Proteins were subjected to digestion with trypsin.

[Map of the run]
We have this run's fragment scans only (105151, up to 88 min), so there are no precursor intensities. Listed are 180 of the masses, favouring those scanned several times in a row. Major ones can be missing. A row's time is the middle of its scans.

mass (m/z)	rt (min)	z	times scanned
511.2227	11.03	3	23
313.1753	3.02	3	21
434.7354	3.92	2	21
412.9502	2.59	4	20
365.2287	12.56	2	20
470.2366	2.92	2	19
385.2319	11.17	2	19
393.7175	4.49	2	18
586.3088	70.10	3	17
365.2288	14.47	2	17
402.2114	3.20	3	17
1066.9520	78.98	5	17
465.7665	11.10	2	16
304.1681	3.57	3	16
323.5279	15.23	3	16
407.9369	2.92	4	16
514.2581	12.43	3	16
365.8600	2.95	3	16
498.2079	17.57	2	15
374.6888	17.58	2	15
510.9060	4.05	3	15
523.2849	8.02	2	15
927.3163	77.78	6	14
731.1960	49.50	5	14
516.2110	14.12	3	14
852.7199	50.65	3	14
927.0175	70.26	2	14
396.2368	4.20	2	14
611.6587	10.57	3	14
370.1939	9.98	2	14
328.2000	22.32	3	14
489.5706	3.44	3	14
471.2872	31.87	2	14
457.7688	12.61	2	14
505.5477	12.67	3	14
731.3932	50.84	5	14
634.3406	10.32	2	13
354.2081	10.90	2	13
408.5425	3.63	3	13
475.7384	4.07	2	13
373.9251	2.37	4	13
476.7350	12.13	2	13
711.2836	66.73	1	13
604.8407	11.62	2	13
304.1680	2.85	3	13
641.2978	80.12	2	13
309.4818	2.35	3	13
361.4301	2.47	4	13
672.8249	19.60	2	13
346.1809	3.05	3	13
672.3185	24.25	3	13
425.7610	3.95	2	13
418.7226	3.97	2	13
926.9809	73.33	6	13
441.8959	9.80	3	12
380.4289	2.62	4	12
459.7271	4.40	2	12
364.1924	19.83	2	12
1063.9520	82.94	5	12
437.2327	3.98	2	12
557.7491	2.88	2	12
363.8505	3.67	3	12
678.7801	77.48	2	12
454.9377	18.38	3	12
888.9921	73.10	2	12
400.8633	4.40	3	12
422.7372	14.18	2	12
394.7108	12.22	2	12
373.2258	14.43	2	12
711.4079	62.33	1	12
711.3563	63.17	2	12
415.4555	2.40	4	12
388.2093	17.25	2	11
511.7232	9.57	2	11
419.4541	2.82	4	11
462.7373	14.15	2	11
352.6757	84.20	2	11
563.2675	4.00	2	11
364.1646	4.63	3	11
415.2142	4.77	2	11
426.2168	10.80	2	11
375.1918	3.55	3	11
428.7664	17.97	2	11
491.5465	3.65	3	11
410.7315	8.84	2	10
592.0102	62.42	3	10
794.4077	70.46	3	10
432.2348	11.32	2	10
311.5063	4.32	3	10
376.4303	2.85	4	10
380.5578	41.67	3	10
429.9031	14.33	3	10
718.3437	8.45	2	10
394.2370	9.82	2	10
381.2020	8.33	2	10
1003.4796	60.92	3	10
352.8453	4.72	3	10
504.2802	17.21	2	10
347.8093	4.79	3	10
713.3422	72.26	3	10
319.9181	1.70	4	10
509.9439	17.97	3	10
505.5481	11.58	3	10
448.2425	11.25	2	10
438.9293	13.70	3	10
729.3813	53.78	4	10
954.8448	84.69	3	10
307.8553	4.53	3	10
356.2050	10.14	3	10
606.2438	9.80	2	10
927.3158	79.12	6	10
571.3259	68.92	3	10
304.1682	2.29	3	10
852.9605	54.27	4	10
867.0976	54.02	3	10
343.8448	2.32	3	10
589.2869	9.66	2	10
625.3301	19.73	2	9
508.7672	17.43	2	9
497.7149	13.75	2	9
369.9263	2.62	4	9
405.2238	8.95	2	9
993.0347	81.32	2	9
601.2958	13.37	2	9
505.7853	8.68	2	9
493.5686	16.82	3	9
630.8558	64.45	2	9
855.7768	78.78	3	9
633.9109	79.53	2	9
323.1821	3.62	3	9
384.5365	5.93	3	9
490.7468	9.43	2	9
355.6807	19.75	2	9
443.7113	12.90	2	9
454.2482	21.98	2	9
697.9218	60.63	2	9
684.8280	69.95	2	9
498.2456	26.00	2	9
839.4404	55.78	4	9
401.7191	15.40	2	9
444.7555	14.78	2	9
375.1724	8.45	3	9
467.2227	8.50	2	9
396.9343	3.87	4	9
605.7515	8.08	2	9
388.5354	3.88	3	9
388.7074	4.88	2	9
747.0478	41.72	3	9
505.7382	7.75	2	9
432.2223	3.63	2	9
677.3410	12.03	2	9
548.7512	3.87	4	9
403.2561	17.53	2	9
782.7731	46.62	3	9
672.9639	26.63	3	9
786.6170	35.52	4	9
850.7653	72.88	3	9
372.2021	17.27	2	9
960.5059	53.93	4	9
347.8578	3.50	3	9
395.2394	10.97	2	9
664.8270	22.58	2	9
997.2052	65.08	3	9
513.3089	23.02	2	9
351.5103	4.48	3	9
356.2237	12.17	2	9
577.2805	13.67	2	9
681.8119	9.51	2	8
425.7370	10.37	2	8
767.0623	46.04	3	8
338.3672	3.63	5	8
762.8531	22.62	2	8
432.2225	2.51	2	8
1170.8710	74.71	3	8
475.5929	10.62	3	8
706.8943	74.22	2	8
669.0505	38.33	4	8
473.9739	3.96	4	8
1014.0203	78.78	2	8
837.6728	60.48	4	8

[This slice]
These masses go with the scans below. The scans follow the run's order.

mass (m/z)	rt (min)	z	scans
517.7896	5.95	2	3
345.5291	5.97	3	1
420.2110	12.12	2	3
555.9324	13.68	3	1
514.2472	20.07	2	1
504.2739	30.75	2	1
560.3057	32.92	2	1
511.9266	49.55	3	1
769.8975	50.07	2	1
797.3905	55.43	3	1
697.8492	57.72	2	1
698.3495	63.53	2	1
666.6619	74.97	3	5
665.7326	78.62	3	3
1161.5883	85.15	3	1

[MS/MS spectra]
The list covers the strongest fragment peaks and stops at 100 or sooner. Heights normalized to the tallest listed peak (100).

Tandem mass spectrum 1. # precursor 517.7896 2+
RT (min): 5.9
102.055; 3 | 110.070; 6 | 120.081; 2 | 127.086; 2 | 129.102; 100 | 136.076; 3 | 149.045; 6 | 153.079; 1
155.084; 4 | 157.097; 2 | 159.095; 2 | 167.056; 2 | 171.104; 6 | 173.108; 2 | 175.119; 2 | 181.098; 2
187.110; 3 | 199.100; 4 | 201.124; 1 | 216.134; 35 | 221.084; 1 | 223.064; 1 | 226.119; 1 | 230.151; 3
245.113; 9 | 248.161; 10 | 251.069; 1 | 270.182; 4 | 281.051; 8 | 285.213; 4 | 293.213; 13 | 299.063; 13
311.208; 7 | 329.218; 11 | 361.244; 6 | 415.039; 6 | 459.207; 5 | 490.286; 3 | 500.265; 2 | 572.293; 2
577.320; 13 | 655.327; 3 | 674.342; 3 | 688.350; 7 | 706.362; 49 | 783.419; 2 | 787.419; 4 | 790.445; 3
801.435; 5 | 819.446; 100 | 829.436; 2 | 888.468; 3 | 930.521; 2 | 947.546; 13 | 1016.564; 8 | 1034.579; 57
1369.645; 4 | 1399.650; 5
Assignments:
248.161: y2
361.244: y3
490.286: y4
577.320: y5
706.362: y6
819.446: y7
947.546: y8
216.134: b2
329.218: b3
674.342: b6
787.419: b7
888.468: b8
129.102: y1-18
230.151: y2-18
688.350: y6-18
801.435: y7-18
930.521: y8-17
311.208: b3-18
1034.579: prec
459.207: IESE internal
102.055: E immonium
Possible peptides:
1. SKIESELTK (0.99)

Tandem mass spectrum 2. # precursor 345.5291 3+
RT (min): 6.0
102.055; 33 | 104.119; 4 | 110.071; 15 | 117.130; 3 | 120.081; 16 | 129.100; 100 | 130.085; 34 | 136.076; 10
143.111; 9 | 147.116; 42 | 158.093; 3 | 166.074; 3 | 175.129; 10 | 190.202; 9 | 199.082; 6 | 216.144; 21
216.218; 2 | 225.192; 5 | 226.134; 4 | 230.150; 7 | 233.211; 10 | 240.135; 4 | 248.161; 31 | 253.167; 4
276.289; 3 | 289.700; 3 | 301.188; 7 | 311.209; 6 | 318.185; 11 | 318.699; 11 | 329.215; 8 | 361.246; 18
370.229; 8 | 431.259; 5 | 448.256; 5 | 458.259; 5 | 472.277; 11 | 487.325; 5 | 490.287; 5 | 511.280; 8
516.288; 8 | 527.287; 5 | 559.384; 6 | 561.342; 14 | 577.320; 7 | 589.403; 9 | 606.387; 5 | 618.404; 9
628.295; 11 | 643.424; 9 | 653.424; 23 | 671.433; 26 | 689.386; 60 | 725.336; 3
The same neutral mass as scan 1, in a different charge state and at about the same time. The peaks in common include that scan's b3, y2, y3, y4 and y5.
Assignments:
248.161: y2
361.246: y3
490.287: y4
577.320: y5
329.215: b3
458.259: b4
130.085: y1-17
230.150: y2-18
472.277: y4-18
311.209: b3-18
527.287: b5-18
102.055: E immonium
Possible peptides:
1. SKIESELTK (0.99)

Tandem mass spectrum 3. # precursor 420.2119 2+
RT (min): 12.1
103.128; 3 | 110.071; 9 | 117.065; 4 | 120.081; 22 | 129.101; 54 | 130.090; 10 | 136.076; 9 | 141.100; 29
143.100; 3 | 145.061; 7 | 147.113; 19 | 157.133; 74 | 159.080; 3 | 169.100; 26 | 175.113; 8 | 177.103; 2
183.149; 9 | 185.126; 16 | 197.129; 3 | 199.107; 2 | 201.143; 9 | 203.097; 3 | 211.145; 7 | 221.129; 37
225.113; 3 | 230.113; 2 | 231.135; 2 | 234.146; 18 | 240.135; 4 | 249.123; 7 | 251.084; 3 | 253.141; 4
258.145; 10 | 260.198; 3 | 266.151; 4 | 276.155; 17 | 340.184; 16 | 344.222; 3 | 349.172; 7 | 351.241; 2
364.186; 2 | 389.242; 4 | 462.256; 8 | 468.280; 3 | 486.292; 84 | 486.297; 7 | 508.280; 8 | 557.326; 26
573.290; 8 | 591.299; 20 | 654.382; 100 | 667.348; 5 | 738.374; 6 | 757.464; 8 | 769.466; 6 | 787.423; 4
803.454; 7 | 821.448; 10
Assignments:
147.113: y1
234.146: y2
349.172: y3
462.256: y4
591.299: y5
738.374: y6
249.123: b2
129.101: y1-18
573.290: y5-18
221.129: a2
120.081: F immonium
Possible peptides:
1. TFELDSK (0.99)

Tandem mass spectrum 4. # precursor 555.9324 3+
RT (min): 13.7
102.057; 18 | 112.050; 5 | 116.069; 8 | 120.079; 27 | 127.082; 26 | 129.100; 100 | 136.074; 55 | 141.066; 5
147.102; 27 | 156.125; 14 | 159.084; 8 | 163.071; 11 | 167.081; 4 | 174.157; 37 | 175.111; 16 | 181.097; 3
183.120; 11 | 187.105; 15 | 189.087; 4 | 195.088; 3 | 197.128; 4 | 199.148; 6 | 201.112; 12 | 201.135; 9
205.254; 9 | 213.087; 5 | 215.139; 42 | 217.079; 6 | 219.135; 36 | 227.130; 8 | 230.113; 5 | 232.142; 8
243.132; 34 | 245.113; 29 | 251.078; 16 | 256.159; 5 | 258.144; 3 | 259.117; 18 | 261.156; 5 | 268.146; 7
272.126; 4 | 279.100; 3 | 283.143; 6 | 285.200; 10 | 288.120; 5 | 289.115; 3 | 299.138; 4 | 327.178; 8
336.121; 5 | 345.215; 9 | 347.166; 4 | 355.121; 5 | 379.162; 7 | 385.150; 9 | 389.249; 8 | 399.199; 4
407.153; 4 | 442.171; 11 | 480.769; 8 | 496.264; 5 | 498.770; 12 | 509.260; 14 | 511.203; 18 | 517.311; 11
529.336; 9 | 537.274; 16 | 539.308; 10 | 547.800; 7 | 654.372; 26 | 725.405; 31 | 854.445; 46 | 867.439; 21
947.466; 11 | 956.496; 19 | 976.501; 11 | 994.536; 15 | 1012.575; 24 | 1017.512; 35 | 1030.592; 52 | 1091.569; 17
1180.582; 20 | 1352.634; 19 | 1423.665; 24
Assignments:
389.249: y3
517.311: y4
654.372: y5
725.405: y6
854.445: y7
1017.512: y8
509.260: y8^2+
1180.582: y9
1352.634: y11
1423.665: y12
243.132: b2
215.139: a2
336.121: GDY internal
407.153: AGDY internal
136.074: Y immonium
Possible peptides:
1. IEAGDYYEAHQTLR (0.99)

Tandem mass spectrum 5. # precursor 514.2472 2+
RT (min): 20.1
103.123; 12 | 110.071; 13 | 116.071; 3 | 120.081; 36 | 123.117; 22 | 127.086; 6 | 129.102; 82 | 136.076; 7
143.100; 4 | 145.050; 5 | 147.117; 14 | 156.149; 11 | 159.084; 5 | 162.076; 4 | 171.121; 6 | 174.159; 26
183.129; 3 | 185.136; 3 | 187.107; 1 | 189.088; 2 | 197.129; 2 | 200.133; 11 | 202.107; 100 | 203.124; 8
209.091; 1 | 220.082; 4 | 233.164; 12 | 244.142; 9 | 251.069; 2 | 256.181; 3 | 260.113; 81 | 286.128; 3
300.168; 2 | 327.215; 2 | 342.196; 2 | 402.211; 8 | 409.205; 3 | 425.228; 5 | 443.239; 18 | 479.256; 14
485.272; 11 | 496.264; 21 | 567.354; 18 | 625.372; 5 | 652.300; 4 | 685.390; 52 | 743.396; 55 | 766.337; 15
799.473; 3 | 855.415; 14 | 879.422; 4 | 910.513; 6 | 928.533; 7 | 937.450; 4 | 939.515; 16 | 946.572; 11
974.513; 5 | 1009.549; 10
Assignments:
409.205: y3
652.300: y5
766.337: y6
879.422: y7
129.102: y1-18
233.164: a2
120.081: F immonium
Possible peptides:
1. FLNENFDK isolated at M+1 (0.70)
2. something unlisted (0.30)

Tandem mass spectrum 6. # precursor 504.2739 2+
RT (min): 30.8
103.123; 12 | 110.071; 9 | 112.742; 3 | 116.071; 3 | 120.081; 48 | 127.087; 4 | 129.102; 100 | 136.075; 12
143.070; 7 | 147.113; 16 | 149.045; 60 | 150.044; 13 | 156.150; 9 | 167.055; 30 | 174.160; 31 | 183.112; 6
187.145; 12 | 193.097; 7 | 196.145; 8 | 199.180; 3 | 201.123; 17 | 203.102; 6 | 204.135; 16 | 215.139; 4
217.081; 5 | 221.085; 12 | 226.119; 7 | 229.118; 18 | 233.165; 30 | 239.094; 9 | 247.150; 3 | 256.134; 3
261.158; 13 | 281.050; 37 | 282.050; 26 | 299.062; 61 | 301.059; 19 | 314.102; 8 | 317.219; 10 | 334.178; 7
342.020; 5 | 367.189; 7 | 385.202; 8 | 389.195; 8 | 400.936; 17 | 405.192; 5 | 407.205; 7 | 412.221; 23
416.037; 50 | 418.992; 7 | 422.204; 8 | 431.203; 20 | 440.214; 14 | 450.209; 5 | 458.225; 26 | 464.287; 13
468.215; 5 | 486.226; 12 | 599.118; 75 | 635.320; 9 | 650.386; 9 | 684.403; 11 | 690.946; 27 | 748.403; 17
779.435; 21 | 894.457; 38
Assignments:
147.113: y1
204.135: y2
317.219: y3
464.287: y4
650.386: y6
779.435: y7
894.457: y8
229.118: b2
129.102: y1-18
201.123: a2
120.081: F immonium
Possible peptides:
1. IDESVFIGK (0.99)

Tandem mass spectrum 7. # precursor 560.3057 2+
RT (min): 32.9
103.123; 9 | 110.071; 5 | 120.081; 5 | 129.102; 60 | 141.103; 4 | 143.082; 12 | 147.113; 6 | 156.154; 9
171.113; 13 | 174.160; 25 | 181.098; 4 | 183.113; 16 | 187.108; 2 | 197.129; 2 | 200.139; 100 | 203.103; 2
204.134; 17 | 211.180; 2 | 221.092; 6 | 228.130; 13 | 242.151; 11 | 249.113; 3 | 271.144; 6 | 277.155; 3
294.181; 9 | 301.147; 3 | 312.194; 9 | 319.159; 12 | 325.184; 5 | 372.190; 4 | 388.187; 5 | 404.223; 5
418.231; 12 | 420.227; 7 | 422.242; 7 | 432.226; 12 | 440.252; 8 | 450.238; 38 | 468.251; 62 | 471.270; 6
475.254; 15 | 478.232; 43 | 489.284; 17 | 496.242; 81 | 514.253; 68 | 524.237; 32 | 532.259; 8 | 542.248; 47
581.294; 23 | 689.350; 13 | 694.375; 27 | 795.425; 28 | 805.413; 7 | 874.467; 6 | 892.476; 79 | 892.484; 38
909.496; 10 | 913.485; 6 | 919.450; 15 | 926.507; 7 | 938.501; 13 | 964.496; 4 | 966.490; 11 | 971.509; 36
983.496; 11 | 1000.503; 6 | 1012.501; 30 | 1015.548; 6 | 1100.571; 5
Assignments:
147.113: y1
204.134: y2
319.159: y3
418.231: y4
581.294: y5
694.375: y6
795.425: y7
892.476: y8
228.130: b2
325.184: b3
129.102: y1-18
187.108: y2-17
301.147: y3-18
874.467: y8-18
200.139: a2
294.181: LPT-18 internal
312.194: LPT internal
475.254: PTLY internal
689.350: PTLYVD internal
Possible peptides:
1. NLPTLYVDGK (0.99)

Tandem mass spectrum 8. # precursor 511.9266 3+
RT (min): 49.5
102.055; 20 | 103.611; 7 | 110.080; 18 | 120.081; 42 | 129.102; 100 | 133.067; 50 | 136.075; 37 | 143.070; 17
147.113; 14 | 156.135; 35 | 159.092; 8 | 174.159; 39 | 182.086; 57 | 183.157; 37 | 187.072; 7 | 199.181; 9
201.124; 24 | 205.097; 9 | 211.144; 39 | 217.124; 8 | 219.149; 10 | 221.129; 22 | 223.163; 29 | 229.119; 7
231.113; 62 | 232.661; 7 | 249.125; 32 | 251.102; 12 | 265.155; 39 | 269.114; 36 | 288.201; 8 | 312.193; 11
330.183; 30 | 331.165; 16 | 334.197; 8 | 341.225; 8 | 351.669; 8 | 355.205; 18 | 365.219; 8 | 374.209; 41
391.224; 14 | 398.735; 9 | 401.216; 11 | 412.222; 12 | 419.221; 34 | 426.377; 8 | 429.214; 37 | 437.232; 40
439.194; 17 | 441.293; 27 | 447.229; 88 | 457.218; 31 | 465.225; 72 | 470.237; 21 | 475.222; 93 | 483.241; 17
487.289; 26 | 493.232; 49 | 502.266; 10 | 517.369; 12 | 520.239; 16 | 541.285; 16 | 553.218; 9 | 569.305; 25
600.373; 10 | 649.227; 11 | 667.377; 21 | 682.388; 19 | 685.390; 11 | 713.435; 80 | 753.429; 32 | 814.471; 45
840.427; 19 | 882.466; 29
Assignments:
147.113: y1
355.205: y3
470.237: y4
569.305: y5
682.388: y6
753.429: y7
882.466: y8
129.102: y1-18
201.124: y2-17
102.055: E immonium
120.081: F immonium
Possible peptides:
1. TN[Deamidated]STFVEALVDHAK isolated at M+1 (0.90)

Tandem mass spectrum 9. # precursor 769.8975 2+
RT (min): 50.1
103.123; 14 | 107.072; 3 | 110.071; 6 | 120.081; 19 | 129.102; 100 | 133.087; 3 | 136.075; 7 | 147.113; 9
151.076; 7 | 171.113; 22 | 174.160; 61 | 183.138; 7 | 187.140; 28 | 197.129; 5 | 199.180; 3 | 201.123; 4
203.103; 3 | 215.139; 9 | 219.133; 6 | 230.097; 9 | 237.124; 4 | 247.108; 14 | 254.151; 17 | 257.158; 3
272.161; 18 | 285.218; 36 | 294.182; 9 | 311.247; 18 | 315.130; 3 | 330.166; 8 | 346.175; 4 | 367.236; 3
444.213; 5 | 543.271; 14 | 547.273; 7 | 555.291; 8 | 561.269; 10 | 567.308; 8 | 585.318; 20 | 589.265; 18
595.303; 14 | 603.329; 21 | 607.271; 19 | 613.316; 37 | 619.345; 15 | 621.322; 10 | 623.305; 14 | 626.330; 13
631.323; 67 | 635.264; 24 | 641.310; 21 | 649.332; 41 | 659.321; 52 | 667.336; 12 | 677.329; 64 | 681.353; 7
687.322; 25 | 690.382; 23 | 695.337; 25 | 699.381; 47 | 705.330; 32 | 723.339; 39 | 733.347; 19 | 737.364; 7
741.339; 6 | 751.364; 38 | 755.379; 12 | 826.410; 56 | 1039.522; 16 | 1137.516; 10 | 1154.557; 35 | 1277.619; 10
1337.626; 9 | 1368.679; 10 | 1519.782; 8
Assignments:
147.113: y1
294.182: y2
555.291: y4
626.330: y5
755.379: y6
826.410: y7
1039.522: y9
1154.557: y10
1368.679: y12
171.113: b2
272.161: b3
129.102: y1-18
737.364: y6-18
1137.516: y10-17
254.151: b3-18
367.236: b4-18
120.081: F immonium
Possible peptides:
1. AVTIDNVAEANFFK (0.99)

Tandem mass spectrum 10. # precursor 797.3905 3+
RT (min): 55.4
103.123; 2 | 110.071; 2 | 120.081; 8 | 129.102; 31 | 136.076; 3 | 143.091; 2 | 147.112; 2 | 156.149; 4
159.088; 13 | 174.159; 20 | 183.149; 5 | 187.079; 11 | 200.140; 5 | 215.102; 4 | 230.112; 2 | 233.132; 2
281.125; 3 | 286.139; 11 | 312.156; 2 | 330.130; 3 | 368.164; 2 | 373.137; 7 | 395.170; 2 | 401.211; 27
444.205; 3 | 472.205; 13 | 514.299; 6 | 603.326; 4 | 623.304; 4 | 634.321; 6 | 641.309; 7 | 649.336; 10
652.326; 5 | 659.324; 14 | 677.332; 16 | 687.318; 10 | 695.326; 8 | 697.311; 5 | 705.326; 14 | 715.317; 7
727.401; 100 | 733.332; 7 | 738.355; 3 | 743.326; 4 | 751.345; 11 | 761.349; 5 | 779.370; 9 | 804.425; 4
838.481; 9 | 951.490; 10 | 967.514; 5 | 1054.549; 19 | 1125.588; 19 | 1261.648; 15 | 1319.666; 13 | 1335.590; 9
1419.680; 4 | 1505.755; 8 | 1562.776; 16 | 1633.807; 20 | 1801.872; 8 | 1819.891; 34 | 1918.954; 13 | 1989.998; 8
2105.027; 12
Assignments:
401.211: y3
514.299: y4
838.481: y7
967.514: y8
1054.549: y9
1125.588: y10
1319.666: y12
1505.755: y13
1562.776: y14
1633.807: y15
1819.891: y16
1918.954: y17
1989.998: y18
2105.027: y19
286.139: b3
472.205: b5
1801.872: y16-18
330.130: DVD internal
110.071: H immonium
Possible peptides:
1. ADVDAVWAGWGHASENPLLPER (0.99)

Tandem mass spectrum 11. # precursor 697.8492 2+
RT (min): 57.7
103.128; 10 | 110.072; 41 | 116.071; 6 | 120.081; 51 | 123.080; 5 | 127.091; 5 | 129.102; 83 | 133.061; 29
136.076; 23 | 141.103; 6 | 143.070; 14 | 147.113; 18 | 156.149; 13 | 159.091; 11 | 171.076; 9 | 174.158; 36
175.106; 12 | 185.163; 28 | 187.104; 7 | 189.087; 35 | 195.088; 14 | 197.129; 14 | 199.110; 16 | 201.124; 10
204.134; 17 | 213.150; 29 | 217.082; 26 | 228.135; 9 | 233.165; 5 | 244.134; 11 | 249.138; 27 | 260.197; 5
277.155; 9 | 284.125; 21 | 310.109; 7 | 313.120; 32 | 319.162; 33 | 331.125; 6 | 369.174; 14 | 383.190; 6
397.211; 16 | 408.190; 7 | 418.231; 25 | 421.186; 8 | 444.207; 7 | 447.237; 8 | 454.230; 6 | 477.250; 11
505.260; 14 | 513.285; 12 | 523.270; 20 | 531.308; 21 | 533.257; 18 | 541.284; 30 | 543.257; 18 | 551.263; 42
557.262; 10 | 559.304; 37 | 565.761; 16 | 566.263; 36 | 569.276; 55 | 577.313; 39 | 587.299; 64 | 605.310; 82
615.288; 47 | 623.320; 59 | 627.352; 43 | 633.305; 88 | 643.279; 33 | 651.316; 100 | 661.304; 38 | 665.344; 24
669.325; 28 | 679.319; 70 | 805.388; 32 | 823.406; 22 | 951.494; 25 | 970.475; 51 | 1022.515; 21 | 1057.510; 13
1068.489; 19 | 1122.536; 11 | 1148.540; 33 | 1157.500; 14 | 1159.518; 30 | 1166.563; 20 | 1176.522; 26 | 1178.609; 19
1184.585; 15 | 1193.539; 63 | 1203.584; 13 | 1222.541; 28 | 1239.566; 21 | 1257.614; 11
Assignments:
147.113: y1
204.134: y2
319.162: y3
418.231: y4
531.308: y5
951.494: y8
1178.609: y11
217.082: b2
331.125: b4
444.207: b5
129.102: y1-18
313.120: b4-18
189.087: a2
120.081: F immonium
159.091: W immonium
Possible peptides:
1. SEGGLSFWIVN[Deamidated]GK (0.90)

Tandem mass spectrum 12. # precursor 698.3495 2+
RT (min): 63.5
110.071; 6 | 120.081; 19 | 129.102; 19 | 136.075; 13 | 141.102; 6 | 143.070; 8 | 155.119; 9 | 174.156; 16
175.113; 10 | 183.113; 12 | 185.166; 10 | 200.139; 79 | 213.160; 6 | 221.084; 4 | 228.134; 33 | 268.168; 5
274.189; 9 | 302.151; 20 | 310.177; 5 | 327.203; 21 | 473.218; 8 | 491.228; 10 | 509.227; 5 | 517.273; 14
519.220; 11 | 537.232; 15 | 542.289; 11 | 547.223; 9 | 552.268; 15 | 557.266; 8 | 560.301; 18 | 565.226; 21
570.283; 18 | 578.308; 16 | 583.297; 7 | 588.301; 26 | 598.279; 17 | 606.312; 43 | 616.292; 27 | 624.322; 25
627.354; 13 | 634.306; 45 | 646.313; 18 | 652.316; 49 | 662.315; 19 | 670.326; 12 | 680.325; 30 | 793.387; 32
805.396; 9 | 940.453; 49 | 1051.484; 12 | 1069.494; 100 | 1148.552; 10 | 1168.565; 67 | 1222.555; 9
Assignments:
274.189: y2
517.273: y4
646.313: y5
793.387: y6
940.453: y7
1069.494: y8
1168.565: y9
228.134: b2
327.203: b3
1051.484: y8-18
310.177: b3-17
200.139: a2
185.166: LV-28 internal
213.160: LV internal
120.081: F immonium
Possible peptides:
1. NLVEFFENEVR (0.99)

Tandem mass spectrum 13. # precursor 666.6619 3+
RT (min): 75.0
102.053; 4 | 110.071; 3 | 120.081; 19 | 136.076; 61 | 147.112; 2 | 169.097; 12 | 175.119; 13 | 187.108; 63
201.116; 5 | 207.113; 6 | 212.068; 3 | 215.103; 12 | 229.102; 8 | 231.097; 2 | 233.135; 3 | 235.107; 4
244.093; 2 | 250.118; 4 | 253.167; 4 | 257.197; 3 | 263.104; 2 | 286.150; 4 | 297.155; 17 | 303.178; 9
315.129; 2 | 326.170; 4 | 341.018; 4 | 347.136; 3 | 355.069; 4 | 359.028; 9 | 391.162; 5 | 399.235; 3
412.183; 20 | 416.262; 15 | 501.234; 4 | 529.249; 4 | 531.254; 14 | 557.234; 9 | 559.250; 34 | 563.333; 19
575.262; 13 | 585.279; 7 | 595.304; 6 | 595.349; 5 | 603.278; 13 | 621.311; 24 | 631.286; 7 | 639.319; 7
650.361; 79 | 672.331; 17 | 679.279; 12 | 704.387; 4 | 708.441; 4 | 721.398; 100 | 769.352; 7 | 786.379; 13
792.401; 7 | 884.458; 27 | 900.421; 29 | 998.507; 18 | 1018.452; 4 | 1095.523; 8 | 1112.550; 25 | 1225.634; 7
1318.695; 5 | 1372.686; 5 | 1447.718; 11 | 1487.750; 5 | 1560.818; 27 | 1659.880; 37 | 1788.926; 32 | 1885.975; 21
Assignments:
175.119: y1
303.178: y2
416.262: y3
563.333: y4
650.361: y5
721.398: y6
884.458: y7
998.507: y8
1112.550: y9
1225.634: y10
215.103: b2
286.150: y2-17
399.235: y3-17
1095.523: y9-17
187.108: a2
169.097: PA internal
207.113: YA-28 internal
235.107: YA internal
244.093: QD internal
263.104: DF internal
297.155: PAQ internal
315.129: AQD internal
391.162: QDF internal
412.183: PAQD internal
559.250: PAQDF internal
672.331: PAQDFI internal
120.081: F immonium
136.076: Y immonium
Possible peptides:
1. DVPAQDFINNYASFLQR (0.99)

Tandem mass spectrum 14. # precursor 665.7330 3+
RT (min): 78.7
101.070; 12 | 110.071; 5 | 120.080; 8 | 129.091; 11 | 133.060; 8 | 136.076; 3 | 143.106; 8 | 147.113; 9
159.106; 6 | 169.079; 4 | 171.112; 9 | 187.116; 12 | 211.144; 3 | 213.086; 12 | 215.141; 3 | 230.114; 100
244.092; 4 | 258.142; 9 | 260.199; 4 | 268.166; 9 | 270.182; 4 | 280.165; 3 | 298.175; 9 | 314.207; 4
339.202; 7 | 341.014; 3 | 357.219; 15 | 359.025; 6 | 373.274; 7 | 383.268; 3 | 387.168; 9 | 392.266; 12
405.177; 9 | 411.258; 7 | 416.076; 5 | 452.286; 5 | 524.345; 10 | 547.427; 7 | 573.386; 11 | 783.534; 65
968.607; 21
Assignments:
147.113: y1
260.199: y2
373.274: y3
573.386: y5
783.534: y7
392.266: y7^2+
968.607: y9
357.219: b4
383.268: y7-18^2+
268.166: b3-18
339.202: b4-18
258.142: SVA internal
270.182: VAV internal
280.165: PLS-18 internal
298.175: PLS internal
314.207: LSL internal
411.258: PLSL internal
524.345: PLSLL internal
101.070: Q immonium
Possible peptides:
1. VSVAVLGSSGGIGQPLSLLLK (0.90)

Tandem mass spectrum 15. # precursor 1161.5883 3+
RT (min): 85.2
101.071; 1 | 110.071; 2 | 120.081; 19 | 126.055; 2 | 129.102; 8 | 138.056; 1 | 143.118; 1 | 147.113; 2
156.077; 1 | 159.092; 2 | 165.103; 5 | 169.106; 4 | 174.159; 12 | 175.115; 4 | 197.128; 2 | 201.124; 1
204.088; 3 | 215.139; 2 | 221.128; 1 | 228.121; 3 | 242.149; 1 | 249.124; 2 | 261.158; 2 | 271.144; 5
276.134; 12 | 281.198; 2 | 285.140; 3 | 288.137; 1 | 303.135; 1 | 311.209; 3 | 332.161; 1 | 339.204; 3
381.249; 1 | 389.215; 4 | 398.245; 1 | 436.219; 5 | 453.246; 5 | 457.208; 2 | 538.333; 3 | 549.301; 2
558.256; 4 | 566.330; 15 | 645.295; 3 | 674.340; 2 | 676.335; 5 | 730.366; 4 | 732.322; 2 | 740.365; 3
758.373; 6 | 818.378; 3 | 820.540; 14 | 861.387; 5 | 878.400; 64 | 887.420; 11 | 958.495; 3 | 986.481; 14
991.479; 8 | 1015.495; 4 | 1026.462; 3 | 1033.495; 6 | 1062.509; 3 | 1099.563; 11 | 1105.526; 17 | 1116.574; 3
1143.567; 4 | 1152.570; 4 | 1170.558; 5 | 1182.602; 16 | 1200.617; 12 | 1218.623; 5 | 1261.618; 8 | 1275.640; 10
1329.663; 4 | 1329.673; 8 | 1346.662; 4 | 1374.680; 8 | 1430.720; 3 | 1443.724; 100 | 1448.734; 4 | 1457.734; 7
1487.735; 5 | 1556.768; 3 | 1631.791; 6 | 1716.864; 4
Assignments:
389.215: y3
878.400: y7
991.479: y8
1105.526: y9
1218.623: y10
1275.640: y11
1346.662: y12
1443.724: y13
1448.734: y27^2+
276.134: b2
732.322: b6
1033.495: b9
1261.618: b11
1374.680: b12
861.387: y7-17
1200.617: y10-18
1329.663: y12-17
1015.495: b9-18
1457.734: b13-18
197.128: LT-18 internal
201.124: SI internal
215.139: LT internal
221.128: FT-28 internal
242.149: AGI internal
249.124: FT internal
339.204: GIPA internal
453.246: PAGIN internal
457.208: PPDF internal
558.256: PPDFT internal
566.330: PAGINI internal
101.071: Q immonium
120.081: F immonium
Possible peptides:
1. FQPPDFTSIEVLTFTGSGIPAGINIPNYDDVR isolated at M+2 (0.90)

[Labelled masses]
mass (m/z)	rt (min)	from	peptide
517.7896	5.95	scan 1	SKIESELTK
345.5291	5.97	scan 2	SKIESELTK
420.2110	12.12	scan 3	TFELDSK
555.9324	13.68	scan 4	IEAGDYYEAHQTLR
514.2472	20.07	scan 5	FLNENFDK isolated at M+1 (uncertain)
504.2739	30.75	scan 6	IDESVFIGK
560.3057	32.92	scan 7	NLPTLYVDGK
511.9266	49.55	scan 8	TN[Deamidated]STFVEALVDHAK isolated at M+1
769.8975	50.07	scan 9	AVTIDNVAEANFFK
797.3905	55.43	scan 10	ADVDAVWAGWGHASENPLLPER
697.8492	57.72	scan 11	SEGGLSFWIVN[Deamidated]GK
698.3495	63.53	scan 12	NLVEFFENEVR
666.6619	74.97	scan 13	DVPAQDFINNYASFLQR
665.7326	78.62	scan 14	VSVAVLGSSGGIGQPLSLLLK
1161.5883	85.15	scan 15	FQPPDFTSIEVLTFTGSGIPAGINIPNYDDVR isolated at M+2